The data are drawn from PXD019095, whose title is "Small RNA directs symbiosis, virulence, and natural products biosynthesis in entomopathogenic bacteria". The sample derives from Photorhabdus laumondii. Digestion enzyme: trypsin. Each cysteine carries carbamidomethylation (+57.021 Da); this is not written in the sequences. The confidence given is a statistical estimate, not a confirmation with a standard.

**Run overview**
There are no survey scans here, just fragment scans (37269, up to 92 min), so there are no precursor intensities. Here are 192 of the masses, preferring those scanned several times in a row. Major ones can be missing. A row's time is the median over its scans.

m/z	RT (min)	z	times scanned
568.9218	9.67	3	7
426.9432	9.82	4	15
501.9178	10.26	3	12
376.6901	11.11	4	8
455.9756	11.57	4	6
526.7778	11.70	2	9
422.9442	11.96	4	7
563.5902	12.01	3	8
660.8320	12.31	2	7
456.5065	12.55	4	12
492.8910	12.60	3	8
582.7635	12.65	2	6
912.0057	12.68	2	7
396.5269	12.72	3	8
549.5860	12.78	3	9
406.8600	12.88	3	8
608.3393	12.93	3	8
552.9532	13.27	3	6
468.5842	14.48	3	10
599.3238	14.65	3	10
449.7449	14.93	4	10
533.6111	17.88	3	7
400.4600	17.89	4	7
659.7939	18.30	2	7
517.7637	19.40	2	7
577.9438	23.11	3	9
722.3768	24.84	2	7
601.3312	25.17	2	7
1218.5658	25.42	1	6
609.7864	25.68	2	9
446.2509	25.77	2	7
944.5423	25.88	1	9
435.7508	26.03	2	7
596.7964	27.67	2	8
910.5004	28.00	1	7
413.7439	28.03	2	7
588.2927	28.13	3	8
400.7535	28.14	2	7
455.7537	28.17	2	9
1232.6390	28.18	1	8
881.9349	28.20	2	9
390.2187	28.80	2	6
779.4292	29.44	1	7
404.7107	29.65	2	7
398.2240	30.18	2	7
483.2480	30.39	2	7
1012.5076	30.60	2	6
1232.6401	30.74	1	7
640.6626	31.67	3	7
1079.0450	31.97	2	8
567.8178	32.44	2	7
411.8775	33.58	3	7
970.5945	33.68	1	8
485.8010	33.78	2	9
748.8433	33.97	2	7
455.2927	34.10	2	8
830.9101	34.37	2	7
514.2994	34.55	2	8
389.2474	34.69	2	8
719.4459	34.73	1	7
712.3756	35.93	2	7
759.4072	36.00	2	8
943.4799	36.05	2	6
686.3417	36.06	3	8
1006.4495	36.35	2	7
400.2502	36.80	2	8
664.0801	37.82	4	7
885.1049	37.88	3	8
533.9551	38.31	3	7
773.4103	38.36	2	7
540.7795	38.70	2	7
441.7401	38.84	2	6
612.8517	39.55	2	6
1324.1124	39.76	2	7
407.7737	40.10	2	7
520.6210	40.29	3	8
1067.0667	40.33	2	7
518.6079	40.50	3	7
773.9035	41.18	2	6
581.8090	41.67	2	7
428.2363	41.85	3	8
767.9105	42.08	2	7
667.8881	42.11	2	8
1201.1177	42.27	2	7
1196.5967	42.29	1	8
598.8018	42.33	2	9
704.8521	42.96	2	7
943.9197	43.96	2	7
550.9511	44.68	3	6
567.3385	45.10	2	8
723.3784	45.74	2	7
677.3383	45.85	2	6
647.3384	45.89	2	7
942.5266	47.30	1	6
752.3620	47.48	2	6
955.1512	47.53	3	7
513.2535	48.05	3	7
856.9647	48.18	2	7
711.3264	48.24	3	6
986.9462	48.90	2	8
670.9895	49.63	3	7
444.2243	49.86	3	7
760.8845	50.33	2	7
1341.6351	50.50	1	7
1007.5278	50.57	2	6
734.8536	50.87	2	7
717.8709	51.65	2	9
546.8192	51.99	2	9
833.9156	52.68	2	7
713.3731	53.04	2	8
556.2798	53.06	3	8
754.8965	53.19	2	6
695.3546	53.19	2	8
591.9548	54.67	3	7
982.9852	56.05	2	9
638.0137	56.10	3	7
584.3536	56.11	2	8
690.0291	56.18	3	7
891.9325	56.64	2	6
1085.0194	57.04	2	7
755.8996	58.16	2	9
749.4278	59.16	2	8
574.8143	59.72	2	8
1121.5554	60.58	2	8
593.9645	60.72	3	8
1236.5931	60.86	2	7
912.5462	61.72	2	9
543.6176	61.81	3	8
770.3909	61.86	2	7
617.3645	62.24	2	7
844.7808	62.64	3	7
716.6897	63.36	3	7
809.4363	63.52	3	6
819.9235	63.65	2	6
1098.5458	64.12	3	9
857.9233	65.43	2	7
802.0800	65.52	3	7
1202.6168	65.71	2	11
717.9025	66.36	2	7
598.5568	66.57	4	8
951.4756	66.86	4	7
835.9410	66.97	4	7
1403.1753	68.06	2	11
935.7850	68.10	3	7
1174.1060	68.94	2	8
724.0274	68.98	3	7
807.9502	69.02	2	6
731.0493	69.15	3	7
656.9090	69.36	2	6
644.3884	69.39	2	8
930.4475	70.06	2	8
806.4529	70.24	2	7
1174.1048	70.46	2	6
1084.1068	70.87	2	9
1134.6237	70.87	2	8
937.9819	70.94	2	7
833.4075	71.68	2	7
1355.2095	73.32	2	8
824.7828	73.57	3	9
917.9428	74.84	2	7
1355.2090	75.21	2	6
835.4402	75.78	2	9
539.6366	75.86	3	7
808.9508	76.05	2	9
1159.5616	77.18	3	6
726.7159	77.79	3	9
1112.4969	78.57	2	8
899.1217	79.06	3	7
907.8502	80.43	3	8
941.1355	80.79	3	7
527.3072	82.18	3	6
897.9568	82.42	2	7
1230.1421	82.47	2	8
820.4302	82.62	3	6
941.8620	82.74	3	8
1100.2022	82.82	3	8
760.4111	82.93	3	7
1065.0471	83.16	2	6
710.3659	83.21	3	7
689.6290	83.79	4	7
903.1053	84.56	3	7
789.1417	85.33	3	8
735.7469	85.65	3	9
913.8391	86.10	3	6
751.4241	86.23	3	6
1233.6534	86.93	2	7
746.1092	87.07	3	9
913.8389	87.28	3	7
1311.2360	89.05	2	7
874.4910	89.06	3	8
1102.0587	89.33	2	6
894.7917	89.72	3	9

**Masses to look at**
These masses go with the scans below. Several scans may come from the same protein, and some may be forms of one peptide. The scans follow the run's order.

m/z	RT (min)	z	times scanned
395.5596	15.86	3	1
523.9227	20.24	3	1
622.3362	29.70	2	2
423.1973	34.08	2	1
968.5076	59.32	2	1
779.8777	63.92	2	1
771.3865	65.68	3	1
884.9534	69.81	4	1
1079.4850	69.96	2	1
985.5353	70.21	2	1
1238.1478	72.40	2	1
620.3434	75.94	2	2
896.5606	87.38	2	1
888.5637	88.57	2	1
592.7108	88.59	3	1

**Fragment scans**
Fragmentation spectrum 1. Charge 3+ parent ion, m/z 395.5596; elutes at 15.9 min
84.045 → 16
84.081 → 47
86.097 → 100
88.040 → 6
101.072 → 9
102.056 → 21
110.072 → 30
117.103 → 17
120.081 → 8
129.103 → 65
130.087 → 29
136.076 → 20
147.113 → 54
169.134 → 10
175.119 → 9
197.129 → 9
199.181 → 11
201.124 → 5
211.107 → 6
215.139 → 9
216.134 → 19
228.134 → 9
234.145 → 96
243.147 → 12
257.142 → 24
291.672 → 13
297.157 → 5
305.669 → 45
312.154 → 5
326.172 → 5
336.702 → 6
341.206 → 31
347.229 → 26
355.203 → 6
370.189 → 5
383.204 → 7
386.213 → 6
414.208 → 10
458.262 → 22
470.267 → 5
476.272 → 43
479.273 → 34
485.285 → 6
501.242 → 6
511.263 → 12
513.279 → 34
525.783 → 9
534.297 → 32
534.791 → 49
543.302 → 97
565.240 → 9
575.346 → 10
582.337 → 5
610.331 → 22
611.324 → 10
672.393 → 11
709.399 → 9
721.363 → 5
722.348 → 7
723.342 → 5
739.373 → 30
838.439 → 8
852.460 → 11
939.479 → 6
Annotated peaks:
147.113	y1+
234.145	y2+
347.229	y3+
476.272	y4+
575.346	y5+
672.393	y6+
336.702	y6++
479.273	y8++
543.302	y9++
228.134	b2+
513.279	b4+
257.142	b4++
610.331	b5+
305.669	b5++
709.399	b6+
355.203	b6++
838.439	b7+
129.103	y1-H2O+
130.087	y1-NH3+
216.134	y2-H2O+
458.262	y4-H2O+
470.267	y8-H2O++
534.297	y9-H2O++
534.791	y9-NH3++
211.107	b2-NH3+
297.157	b5-NH3++
485.285	a4+
582.337	a5+
169.134	int. PV-CO
197.129	int. PV
201.124	int. IS
326.172	int. EPV
383.204	int. REP
414.208	int. QRE
511.263	int. QREP
84.045	immonium E-H2O
84.081	immonium K-NH3
86.097	immonium L/I
101.072	immonium Q
102.056	immonium E
Interpretation: VQREPVEISK
Match confidence: confident, 99%
Protein: Antitoxin (GPY51_07800, A0A6L9JLY8)

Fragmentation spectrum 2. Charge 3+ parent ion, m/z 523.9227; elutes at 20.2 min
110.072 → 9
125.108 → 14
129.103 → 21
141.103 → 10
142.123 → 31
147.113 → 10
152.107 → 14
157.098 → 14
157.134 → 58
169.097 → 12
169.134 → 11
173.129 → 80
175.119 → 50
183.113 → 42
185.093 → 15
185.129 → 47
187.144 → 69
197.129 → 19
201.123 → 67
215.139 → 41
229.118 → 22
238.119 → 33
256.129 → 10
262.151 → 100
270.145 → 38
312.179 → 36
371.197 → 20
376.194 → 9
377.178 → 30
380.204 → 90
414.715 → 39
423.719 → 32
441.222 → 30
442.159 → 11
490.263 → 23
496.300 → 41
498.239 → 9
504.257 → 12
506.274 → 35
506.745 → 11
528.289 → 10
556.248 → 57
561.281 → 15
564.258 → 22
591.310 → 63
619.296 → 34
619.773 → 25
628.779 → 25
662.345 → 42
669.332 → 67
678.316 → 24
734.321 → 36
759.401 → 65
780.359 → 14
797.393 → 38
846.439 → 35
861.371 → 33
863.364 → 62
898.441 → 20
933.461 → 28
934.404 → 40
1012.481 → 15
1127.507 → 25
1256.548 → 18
Annotated peaks:
175.119	y1+
312.179	y2+
441.222	y3+
556.248	y4+
669.332	y5+
797.393	y6+
898.441	y7+
1012.481	y8+
506.745	y8++
1127.507	y9+
564.258	y9++
1256.548	y10+
628.779	y10++
678.316	y11++
215.139	b2+
780.359	y6-NH3+
619.773	y10-H2O++
197.129	b2-H2O+
187.144	a2+
110.072	immonium H
Interpretation: LTVEDNTQLDEHR
Match confidence: confident, 99%
Protein: PTS N-acetyl-D-glucosamine transporter (GPY51_11950, A0A6L9JJD3)
Likely interfering peptide: LAEDGWNSR, 2+, precursor 524.25. Ions: b2+ 185.129, y2+ 262.151, y3+ 376.194, y5+ 619.296, y6+ 734.321, y7+ 863.364, y8+ 934.404

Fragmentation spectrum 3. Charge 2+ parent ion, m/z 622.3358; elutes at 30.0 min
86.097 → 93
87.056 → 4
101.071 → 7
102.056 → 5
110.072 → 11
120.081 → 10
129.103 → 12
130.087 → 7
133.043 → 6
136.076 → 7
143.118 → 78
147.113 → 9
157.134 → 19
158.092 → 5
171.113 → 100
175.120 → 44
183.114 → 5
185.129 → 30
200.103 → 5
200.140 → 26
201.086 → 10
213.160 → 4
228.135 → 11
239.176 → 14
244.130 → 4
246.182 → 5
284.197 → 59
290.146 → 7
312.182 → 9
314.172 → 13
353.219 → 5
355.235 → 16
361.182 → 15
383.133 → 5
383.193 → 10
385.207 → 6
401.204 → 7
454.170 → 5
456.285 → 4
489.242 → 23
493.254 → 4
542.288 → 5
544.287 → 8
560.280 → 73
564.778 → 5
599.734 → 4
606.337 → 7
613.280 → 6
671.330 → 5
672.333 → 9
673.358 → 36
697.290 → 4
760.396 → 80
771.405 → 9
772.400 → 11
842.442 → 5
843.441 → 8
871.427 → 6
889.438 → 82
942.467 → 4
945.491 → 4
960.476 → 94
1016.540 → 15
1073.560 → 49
Annotated peaks:
175.120	y1+
290.146	y2+
361.182	y3+
489.242	y4+
560.280	y5+
673.358	y6+
760.396	y7+
889.438	y8+
960.476	y9+
1073.560	y10+
171.113	b2+
284.197	b3+
355.235	b4+
158.092	y1-NH3+
871.427	y8-H2O+
942.467	y9-H2O+
143.118	a2+
157.134	int. LA-CO
185.129	int. LA
200.103	int. AQ
201.086	int. AE
213.160	int. VL
314.172	int. LAE
401.204	int. LAES
86.097	immonium L/I
101.071	immonium Q
102.056	immonium E
Interpretation: AVLAESIAQADR
Match confidence: confident, 99%
Protein: Antitoxin (GPY51_07800, A0A6L9JLY8)

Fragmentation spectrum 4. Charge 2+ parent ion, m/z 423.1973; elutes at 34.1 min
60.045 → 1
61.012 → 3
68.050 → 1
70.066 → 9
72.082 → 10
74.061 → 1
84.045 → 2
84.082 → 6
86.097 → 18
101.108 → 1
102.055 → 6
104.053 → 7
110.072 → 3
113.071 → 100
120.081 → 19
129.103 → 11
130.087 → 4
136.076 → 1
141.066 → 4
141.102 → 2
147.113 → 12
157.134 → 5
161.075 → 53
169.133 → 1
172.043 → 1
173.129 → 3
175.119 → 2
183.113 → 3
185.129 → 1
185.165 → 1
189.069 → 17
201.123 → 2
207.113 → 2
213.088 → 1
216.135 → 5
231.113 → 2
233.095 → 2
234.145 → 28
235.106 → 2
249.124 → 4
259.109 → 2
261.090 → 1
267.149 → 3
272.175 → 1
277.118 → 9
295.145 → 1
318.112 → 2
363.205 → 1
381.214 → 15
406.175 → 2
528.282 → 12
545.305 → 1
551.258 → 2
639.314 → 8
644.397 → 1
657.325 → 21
Annotated peaks:
147.113	y1+
234.145	y2+
381.214	y3+
528.282	y4+
657.325	y5+
189.069	b2+
318.112	b3+
129.103	y1-H2O+
130.087	y1-NH3+
216.135	y2-H2O+
363.205	y3-H2O+
639.314	y5-H2O+
161.075	a2+
207.113	int. FS-CO
233.095	int. ME-CO
235.106	int. FS
249.124	int. EF-CO
259.109	int. EF-H2O
261.090	int. ME
267.149	int. FF-CO
277.118	int. EF
295.145	int. FF
60.045	immonium S
84.045	immonium E-H2O
84.082	immonium K-NH3
101.108	immonium K
102.055	immonium E
104.053	immonium M
120.081	immonium F
Interpretation: GMEFFSK
Match confidence: confident, 99%
Protein: Biotin synthase (GPY51_03205, A0A6L9JIY3)

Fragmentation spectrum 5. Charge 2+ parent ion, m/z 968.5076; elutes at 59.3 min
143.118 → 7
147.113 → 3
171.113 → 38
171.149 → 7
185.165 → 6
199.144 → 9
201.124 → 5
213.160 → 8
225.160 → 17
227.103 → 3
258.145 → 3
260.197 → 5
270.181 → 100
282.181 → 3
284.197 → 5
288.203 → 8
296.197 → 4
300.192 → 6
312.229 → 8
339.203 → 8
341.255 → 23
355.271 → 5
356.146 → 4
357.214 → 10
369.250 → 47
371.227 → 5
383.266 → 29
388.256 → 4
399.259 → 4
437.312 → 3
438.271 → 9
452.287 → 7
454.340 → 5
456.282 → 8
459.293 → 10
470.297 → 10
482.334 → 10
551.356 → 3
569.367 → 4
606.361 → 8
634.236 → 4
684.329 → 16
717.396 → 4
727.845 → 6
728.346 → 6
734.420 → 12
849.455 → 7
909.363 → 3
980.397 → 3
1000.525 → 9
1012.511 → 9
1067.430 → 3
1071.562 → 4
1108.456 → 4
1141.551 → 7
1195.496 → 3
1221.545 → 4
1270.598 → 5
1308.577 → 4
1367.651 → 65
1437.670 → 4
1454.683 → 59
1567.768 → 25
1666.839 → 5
Annotated peaks:
147.113	y1+
260.197	y2+
388.256	y3+
459.293	y4+
606.361	y5+
734.420	y6+
849.455	y7+
1012.511	y8+
1141.551	y9+
1270.598	y10+
1367.651	y11+
684.329	y11++
1454.683	y12+
727.845	y12++
1567.768	y13+
1666.839	y14+
171.113	b2+
270.181	b3+
369.250	b4+
482.334	b5+
569.367	b6+
371.227	y3-NH3+
717.396	y6-NH3+
551.356	b6-H2O+
143.118	a2+
341.255	a4+
454.340	a5+
171.149	int. VV-CO
185.165	int. VI-CO
199.144	int. VV
201.124	int. IS
213.160	int. VI
227.103	int. PE
282.181	int. VIS-H2O
300.192	int. VIS
312.229	int. VVI
356.146	int. PEE
383.266	int. AVVI
399.259	int. VVIS
634.236	int. PEEYD
728.346	y12++ 13C
Interpretation: VAVVISPEEYDQFAQLK
Match confidence: confident, 99%
Protein: Antitoxin (GPY51_07800, A0A6L9JLY8)

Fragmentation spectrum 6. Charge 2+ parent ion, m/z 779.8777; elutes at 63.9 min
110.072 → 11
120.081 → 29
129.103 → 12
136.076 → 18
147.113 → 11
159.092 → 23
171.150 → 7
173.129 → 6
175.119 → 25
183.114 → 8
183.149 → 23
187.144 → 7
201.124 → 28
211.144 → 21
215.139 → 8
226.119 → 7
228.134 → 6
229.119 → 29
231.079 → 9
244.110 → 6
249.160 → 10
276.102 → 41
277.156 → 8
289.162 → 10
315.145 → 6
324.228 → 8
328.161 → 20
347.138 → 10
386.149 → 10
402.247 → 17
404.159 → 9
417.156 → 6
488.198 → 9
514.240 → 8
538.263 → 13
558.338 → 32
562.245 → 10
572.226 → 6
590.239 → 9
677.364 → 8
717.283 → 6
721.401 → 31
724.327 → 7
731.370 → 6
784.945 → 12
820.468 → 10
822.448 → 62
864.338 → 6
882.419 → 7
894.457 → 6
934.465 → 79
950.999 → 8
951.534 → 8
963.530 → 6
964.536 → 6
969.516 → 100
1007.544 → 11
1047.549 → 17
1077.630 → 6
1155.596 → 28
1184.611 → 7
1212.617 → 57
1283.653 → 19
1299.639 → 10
Annotated peaks:
175.119	y1+
289.162	y2+
402.247	y3+
558.338	y5+
721.401	y6+
822.448	y7+
969.516	y8+
1155.596	y9+
1212.617	y10+
1283.653	y11+
276.102	b3+
347.138	b4+
404.159	b5+
590.239	b6+
386.149	b5-H2O+
572.226	b6-H2O+
562.245	a6+
228.134	int. LN
244.110	int. GW
315.145	int. AGW
120.081	immonium F
136.076	immonium Y
159.092	immonium W
Interpretation: SGMAGWFTYGVLNR
Match confidence: confident, 99%
Protein: PTS N-acetyl-D-glucosamine transporter (GPY51_11950, A0A6L9JJD3)

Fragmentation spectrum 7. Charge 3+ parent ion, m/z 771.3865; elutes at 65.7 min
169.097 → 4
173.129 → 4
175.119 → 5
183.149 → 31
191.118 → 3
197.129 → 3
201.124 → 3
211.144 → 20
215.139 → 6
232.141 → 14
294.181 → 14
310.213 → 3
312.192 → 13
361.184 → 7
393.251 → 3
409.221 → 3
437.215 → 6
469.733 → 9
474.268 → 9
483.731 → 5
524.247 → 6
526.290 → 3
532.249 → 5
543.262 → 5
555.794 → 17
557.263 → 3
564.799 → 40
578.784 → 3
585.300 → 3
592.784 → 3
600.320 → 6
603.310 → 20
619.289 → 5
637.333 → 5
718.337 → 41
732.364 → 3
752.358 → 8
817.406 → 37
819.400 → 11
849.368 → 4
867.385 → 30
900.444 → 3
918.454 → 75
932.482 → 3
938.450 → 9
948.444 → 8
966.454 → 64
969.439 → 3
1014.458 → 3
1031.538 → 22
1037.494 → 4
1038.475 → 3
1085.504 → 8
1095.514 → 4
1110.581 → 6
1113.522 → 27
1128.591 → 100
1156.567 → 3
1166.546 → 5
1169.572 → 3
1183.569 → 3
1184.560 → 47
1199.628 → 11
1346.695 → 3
Annotated peaks:
175.119	y1+
232.141	y2+
361.184	y3+
474.268	y4+
603.310	y5+
718.337	y6+
817.406	y7+
918.454	y8+
1031.538	y9+
1128.591	y10+
564.799	y10++
1199.628	y11+
600.320	y11++
1346.695	y12+
437.215	b4+
524.247	b5+
637.333	b6+
752.358	b7+
867.385	b8+
966.454	b9+
483.731	b9++
1113.522	b10+
557.263	b10++
1184.560	b11+
592.784	b11++
585.300	y5-H2O+
900.444	y8-H2O+
1110.581	y10-H2O+
555.794	y10-H2O++
849.368	b8-H2O+
948.444	b9-H2O+
1095.514	b10-H2O+
1166.546	b11-H2O+
409.221	a4+
938.450	a9+
1156.567	p++
169.097	int. AP
173.129	int. SI-CO
183.149	int. PL-CO
197.129	int. LT-H2O
201.124	int. SI
211.144	int. PL
215.139	int. LT
294.181	int. PLT-H2O
312.192	int. PLT
526.290	int. PLTVD
Interpretation: GELHSIDDVFAPLTVDELEGR
Match confidence: confident, 99%
Protein: Antitoxin (GPY51_07800, A0A6L9JLY8)

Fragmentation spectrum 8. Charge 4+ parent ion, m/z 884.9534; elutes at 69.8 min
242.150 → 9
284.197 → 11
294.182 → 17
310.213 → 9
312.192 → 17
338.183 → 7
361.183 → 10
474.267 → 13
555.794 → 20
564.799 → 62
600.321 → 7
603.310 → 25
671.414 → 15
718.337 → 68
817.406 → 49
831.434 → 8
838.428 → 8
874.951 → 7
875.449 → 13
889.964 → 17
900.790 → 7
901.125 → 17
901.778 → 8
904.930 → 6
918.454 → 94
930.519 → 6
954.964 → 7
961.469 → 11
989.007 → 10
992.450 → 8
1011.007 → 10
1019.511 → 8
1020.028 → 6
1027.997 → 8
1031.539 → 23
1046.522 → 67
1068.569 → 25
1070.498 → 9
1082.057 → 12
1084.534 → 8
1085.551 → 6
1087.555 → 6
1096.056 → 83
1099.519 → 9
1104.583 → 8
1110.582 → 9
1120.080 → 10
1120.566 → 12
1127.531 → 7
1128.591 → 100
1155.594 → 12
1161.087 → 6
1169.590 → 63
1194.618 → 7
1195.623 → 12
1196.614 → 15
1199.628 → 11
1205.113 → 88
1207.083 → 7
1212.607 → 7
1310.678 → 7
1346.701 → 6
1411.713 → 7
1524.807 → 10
Compared with scan 7, this peptide measures about 1224.65 Da heavier. Shared peaks include that scan's y7+, y8+, y9+, y10+, y10++, y11+, y11++ and y12+. Moved by the same mass, divided by the ion's charge: scan 7's b9++ to 1096.056 (b21++ here), b10++ to 1169.590 (b22++ here), b11++ to 1205.113 (b23++ here).
Annotated peaks:
361.183	y3+
474.267	y4+
603.310	y5+
718.337	y6+
817.406	y7+
918.454	y8+
1031.539	y9+
1128.591	y10+
564.799	y10++
1199.628	y11+
600.321	y11++
1346.701	y12+
284.197	b3+
1411.713	b14+
1524.807	b15+
831.434	b16++
874.951	b17++
989.007	b19++
1046.522	b20++
1096.056	b21++
1169.590	b22++
1205.113	b23++
1110.582	y10-H2O+
555.794	y10-H2O++
294.182	int. PLT-H2O
312.192	int. PLT
338.183	int. LHS
875.449	b17++ 13C
Interpretation: AVLAESIAQADRGELHSIDDVFAPLTVDELEGR
Match confidence: confident, 99%
Protein: Antitoxin (GPY51_07800, A0A6L9JLY8)

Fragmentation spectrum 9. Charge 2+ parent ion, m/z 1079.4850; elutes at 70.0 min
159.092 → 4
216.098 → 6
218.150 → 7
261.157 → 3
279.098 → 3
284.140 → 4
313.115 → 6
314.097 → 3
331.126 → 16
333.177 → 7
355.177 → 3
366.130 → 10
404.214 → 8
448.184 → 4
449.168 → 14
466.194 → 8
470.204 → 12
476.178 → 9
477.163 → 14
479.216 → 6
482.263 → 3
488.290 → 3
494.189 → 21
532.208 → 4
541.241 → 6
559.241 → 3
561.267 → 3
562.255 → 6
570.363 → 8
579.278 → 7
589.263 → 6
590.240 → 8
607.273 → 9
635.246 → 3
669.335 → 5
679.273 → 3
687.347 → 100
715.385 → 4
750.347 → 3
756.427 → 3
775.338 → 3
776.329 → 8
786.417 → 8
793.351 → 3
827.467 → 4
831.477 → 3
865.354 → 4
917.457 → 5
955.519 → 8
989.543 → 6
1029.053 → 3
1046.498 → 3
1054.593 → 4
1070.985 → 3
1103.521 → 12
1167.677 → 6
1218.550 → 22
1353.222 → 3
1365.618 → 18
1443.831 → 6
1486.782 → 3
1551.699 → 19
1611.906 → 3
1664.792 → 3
Annotated peaks: no ion series assigned
Interpretation: unknown

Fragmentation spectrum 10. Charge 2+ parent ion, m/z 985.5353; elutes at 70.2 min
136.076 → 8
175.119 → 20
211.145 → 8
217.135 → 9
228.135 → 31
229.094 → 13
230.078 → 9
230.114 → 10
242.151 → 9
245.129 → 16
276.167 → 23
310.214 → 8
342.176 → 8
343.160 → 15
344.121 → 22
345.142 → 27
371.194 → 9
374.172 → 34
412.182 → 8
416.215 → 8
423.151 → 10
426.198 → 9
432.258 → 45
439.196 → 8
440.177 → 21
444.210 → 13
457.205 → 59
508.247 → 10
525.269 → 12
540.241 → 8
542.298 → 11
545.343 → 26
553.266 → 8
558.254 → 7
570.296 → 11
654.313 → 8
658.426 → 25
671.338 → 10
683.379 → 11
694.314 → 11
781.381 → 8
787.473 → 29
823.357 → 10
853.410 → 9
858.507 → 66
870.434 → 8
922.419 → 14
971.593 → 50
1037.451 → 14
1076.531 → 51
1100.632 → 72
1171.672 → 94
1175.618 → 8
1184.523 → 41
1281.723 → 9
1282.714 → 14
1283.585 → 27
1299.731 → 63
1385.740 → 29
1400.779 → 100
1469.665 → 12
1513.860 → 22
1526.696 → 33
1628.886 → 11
Annotated peaks:
175.119	y1+
276.167	y2+
432.258	y4+
545.343	y5+
658.426	y6+
787.473	y7+
858.507	y8+
971.593	y9+
1100.632	y10+
1171.672	y11+
1299.731	y12+
1400.779	y13+
1513.860	y14+
1628.886	y15+
228.135	b2+
342.176	b3+
457.205	b4+
671.338	b6+
870.434	b8+
1281.723	y12-H2O+
1282.714	y12-NH3+
439.196	b4-H2O+
440.177	b4-NH3+
553.266	b5-NH3+
654.313	b6-NH3+
781.381	b7-H2O+
853.410	b8-NH3+
229.094	int. NN
230.078	int. ND
230.114	int. TQ
343.160	int. NDL
344.121	int. NND
444.210	int. NDLT
Interpretation: LNNDLTQAEIAELLGVTR
Match confidence: confident, 99%
Protein: Helix-turn-helix domain-containing protein (GPY51_16215, A0A6L9JUP9)

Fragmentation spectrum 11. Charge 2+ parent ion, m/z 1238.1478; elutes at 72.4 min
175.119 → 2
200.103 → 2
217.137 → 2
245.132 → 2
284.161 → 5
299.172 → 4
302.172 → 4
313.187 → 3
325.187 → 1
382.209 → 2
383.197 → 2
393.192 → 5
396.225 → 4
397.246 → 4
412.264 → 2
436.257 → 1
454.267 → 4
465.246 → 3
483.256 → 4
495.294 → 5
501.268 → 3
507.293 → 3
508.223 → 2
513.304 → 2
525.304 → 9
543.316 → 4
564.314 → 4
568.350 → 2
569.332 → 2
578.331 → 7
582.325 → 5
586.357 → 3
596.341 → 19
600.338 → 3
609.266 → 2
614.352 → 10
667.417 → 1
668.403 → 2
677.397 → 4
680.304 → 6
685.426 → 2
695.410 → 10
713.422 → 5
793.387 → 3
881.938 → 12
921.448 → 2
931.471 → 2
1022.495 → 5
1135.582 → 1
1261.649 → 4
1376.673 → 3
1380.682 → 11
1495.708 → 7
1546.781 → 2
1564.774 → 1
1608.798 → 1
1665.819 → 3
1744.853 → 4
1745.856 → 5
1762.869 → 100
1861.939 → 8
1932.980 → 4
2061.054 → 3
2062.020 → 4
Annotated peaks:
175.119	y1+
393.192	y3+
508.223	y4+
609.266	y5+
680.304	y6+
793.387	y7+
921.448	y8+
1022.495	y9+
1135.582	y10+
1380.682	y13+
1495.708	y14+
1608.798	y15+
1665.819	y16+
1762.869	y17+
881.938	y17++
1861.939	y18+
931.471	y18++
1932.980	y19+
302.172	b3+
543.316	b6+
614.352	b7+
713.422	b8+
1744.853	y17-H2O+
1745.856	y17-NH3+
284.161	b3-H2O+
397.246	b4-H2O+
454.267	b5-H2O+
525.304	b6-H2O+
596.341	b7-H2O+
695.410	b8-H2O+
586.357	a7+
685.426	a8+
200.103	int. GAA
299.172	int. GAAV
313.187	int. QIA
325.187	int. AVPG
383.197	int. PGID
Interpretation: SLTIGAAVPGIDGSTITQIATDMSR
Match confidence: confident, 99%
Protein: PTS N-acetyl-D-glucosamine transporter (GPY51_11950, A0A6L9JJD3)

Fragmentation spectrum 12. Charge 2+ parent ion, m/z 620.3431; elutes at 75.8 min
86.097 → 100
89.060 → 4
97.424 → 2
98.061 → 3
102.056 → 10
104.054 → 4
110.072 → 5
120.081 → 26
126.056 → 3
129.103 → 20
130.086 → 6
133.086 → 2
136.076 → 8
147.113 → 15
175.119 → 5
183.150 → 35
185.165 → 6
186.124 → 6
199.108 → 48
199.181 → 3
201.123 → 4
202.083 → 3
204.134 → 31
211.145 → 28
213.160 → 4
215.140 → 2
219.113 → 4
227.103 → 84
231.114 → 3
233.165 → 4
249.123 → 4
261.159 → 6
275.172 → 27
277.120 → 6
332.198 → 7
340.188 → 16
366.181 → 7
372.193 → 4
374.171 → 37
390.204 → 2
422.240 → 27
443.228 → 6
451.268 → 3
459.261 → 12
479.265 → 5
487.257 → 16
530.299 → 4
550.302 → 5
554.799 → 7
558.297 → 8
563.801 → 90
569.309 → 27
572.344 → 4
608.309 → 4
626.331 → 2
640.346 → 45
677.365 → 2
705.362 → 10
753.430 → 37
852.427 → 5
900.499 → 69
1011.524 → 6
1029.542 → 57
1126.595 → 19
Annotated peaks:
147.113	y1+
204.134	y2+
275.172	y3+
422.240	y4+
569.309	y5+
640.346	y6+
753.430	y7+
900.499	y8+
1029.542	y9+
1126.595	y10+
563.801	y10++
211.145	b2+
340.188	b3+
487.257	b4+
129.103	y1-H2O+
130.086	y1-NH3+
186.124	y2-H2O+
1011.524	y9-H2O+
554.799	y10-H2O++
183.150	a2+
459.261	a4+
199.108	int. PE-CO
219.113	int. AF
227.103	int. PE
233.165	int. FL-CO
249.123	int. EF-CO
261.159	int. FL
277.120	int. EF
332.198	int. FLA
366.181	int. AFF
372.193	int. EFL-H2O
374.171	int. PEF
390.204	int. EFL
479.265	int. FLAF
558.297	int. PEFLA
705.362	int. PEFLAF
86.097	immonium L/I
102.056	immonium E
120.081	immonium F
Interpretation: LPEFLAFFAGK
Match confidence: confident, 99%
Protein: PTS N-acetyl-D-glucosamine transporter (GPY51_11950, A0A6L9JJD3)

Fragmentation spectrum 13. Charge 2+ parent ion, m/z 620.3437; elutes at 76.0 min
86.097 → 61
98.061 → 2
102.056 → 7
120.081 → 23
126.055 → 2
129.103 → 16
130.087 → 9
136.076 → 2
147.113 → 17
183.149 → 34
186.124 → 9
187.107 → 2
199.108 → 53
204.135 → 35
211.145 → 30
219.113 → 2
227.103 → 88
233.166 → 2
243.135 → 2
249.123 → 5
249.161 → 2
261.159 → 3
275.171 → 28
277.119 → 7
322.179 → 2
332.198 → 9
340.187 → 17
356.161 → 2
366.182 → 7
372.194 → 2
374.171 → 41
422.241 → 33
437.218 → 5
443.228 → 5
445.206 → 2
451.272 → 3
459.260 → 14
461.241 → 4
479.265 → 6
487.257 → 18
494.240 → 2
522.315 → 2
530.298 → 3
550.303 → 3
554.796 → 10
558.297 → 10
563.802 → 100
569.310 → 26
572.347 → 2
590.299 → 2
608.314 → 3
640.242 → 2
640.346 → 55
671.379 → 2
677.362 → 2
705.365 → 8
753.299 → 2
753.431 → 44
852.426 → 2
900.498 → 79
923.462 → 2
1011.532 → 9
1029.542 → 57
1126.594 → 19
Same precursor as scan 12 and at about the same time. Recurring here: scan 12's y4+, y5+, y6+, y7+, y8+, y9+, y10+ and y10++.
Annotated peaks:
147.113	y1+
204.135	y2+
275.171	y3+
422.241	y4+
569.310	y5+
640.346	y6+
753.431	y7+
900.498	y8+
1029.542	y9+
1126.594	y10+
563.802	y10++
211.145	b2+
340.187	b3+
487.257	b4+
671.379	b6+
129.103	y1-H2O+
130.087	y1-NH3+
186.124	y2-H2O+
187.107	y2-NH3+
1011.532	y9-H2O+
554.796	y10-H2O++
322.179	b3-H2O+
183.149	a2+
459.260	a4+
199.108	int. PE-CO
219.113	int. AF
227.103	int. PE
233.166	int. FL-CO
249.123	int. EF-CO
261.159	int. FL
277.119	int. EF
332.198	int. FLA
356.161	int. PEF-H2O
366.182	int. AFF
374.171	int. PEF
437.218	int. AFFA
461.241	int. EFLA
479.265	int. FLAF
558.297	int. PEFLA
705.365	int. PEFLAF
86.097	immonium L/I
102.056	immonium E
120.081	immonium F
Interpretation: LPEFLAFFAGK
Match confidence: confident, 99%
Protein: PTS N-acetyl-D-glucosamine transporter (GPY51_11950, A0A6L9JJD3)

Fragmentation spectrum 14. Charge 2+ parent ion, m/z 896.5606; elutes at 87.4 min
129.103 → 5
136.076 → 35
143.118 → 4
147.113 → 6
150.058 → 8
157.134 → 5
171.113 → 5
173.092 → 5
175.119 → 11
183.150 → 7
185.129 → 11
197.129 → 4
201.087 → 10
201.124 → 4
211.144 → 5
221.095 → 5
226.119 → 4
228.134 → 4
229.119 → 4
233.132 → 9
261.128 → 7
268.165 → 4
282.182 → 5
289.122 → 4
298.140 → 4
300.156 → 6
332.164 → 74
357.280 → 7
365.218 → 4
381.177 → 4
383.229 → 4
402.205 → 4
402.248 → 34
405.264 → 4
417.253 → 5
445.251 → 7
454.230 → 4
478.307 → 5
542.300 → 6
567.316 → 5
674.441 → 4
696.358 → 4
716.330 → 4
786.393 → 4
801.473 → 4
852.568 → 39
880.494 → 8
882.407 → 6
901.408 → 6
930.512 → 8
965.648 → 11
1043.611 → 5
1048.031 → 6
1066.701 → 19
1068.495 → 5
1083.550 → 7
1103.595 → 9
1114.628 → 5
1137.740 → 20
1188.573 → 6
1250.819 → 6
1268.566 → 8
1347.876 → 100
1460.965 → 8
Annotated peaks:
175.119	y1+
852.568	y8+
965.648	y9+
1066.701	y10+
1137.740	y11+
1250.819	y12+
1347.876	y13+
674.441	y13++
1460.965	y14+
185.129	b2+
332.164	b3+
445.251	b4+
542.300	b5+
268.165	b3-CH4SO+
478.307	b5-CH4SO+
157.134	a2+
417.253	a4+
143.118	int. VA-CO
171.113	int. VA
173.092	int. AT
183.150	int. LP-CO
197.129	int. PV
211.144	int. LP
233.132	int. LM[Oxidation]-CO
261.128	int. LM[Oxidation]
282.182	int. PIA
383.229	int. PIAT
Interpretation: ALM[Oxidation]LPIATLPVAALLLR
Match confidence: confident, 99%
Protein: PTS N-acetyl-D-glucosamine transporter (GPY51_11950, A0A6L9JJD3)

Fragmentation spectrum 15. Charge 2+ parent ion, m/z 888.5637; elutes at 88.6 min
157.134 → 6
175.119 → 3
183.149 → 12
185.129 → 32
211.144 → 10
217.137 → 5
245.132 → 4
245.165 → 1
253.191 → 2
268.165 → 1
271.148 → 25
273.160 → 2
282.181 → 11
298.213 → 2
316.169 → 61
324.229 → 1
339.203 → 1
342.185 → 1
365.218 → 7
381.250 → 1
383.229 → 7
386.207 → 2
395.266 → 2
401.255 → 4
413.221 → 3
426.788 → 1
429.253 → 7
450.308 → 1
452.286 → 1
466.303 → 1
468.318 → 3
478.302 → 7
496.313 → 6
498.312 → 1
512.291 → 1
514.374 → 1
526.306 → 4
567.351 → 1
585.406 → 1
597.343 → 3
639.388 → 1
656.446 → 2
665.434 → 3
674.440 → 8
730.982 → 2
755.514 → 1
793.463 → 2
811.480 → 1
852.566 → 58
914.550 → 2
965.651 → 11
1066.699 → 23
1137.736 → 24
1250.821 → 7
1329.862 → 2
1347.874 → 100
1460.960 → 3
Compared with scan 14, this peptide measures about 15.99 Da lighter. The peaks in common include that scan's y8+, y9+, y10+, y11+, y12+, y13+, y13++ and y14+. Moved by the same mass: that scan's b3+ to 316.169, b4+ to 429.253, b5+ to 526.306.
Annotated peaks:
175.119	y1+
514.374	y4+
585.406	y5+
656.446	y6+
755.514	y7+
852.566	y8+
426.788	y8++
965.651	y9+
1066.699	y10+
1137.736	y11+
1250.821	y12+
1347.874	y13+
674.440	y13++
1460.960	y14+
730.982	y14++
185.129	b2+
316.169	b3+
429.253	b4+
526.306	b5+
639.388	b6+
811.480	b8+
1329.862	y13-H2O+
665.434	y13-H2O++
793.463	b8-H2O+
157.134	a2+
401.255	a4+
498.312	a5+
183.149	int. LP-CO
211.144	int. LP
217.137	int. LM-CO
245.132	int. LM
268.165	int. PVA
282.181	int. PIA
298.213	int. ALL
324.229	int. LPI
339.203	int. PVAA
342.185	int. MLP
381.250	int. LPVA
383.229	int. PIAT
395.266	int. LPIA
452.286	int. PVAAL
496.313	int. PIATL
Interpretation: ALMLPIATLPVAALLLR
Match confidence: confident, 99%
Protein: PTS N-acetyl-D-glucosamine transporter (GPY51_11950, A0A6L9JJD3)

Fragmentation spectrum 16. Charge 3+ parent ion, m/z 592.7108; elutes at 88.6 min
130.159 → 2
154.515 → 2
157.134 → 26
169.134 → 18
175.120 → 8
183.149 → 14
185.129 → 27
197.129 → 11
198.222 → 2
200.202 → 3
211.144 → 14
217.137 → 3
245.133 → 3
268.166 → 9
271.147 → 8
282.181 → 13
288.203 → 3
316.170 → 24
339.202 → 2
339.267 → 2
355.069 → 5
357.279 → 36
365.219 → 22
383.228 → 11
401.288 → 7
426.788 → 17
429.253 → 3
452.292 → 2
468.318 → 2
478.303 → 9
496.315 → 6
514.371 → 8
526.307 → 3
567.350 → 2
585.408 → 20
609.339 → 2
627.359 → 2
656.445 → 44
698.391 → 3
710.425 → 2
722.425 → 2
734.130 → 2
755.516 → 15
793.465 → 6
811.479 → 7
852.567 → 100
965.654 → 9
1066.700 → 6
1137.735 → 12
Same neutral mass as scan 15, in a different charge state and at about the same time. Shared peaks include that scan's y5+, y6+, y7+, y8+, y8++, y9+, y10+ and y11+.
Annotated peaks:
175.120	y1+
288.203	y2+
401.288	y3+
514.371	y4+
585.408	y5+
656.445	y6+
755.516	y7+
852.567	y8+
426.788	y8++
965.654	y9+
1066.700	y10+
1137.735	y11+
185.129	b2+
316.170	b3+
429.253	b4+
526.307	b5+
710.425	b7+
811.479	b8+
793.465	b8-H2O+
157.134	a2+
169.134	int. PV-CO
183.149	int. LP-CO
197.129	int. PV
211.144	int. LP
217.137	int. LM-CO
245.133	int. LM
268.166	int. PVA
282.181	int. PIA
339.202	int. PVAA
383.228	int. PIAT
452.292	int. PVAAL
496.315	int. PIATL
Interpretation: ALMLPIATLPVAALLLR
Match confidence: confident, 99%
Protein: PTS N-acetyl-D-glucosamine transporter (GPY51_11950, A0A6L9JJD3)

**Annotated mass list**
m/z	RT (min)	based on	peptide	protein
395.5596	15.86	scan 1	VQREPVEISK	Antitoxin (A0A6L9JLY8)
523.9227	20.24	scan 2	LTVEDNTQLDEHR	PTS N-acetyl-D-glucosamine transporter (A0A6L9JJD3)
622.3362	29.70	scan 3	AVLAESIAQADR	Antitoxin (A0A6L9JLY8)
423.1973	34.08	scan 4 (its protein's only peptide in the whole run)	GMEFFSK	Biotin synthase (A0A6L9JIY3) (rests on one peptide)
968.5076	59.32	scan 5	VAVVISPEEYDQFAQLK	Antitoxin (A0A6L9JLY8)
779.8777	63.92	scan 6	SGMAGWFTYGVLNR	PTS N-acetyl-D-glucosamine transporter (A0A6L9JJD3)
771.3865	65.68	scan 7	GELHSIDDVFAPLTVDELEGR	Antitoxin (A0A6L9JLY8)
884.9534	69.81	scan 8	AVLAESIAQADRGELHSIDDVFAPLTVDELEGR	Antitoxin (A0A6L9JLY8)
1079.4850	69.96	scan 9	unlabelled	-
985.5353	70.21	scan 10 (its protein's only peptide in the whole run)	LNNDLTQAEIAELLGVTR	Helix-turn-helix domain-containing protein (A0A6L9JUP9) (rests on one peptide)
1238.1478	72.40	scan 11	SLTIGAAVPGIDGSTITQIATDMSR	PTS N-acetyl-D-glucosamine transporter (A0A6L9JJD3)
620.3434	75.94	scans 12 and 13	LPEFLAFFAGK	PTS N-acetyl-D-glucosamine transporter (A0A6L9JJD3)
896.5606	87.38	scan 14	ALM[Oxidation]LPIATLPVAALLLR	PTS N-acetyl-D-glucosamine transporter (A0A6L9JJD3)
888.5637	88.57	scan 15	ALMLPIATLPVAALLLR	PTS N-acetyl-D-glucosamine transporter (A0A6L9JJD3)
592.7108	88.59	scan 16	ALMLPIATLPVAALLLR	PTS N-acetyl-D-glucosamine transporter (A0A6L9JJD3)

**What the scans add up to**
- Scans 1, 3, 5, 7 and 8: 5 peptides of Antitoxin (GPY51_07800, A0A6L9JLY8). These scans cover residues 20-29, 34-50 and 56-88 of its 89 residues.
- Scans 2, 6, 11, 12, 13, 14, 15 and 16: 5 peptides of PTS N-acetyl-D-glucosamine transporter (GPY51_11950, A0A6L9JJD3). These scans cover residues 13-29, 120-130, 169-182, 227-251 and 447-459 of its 504 residues.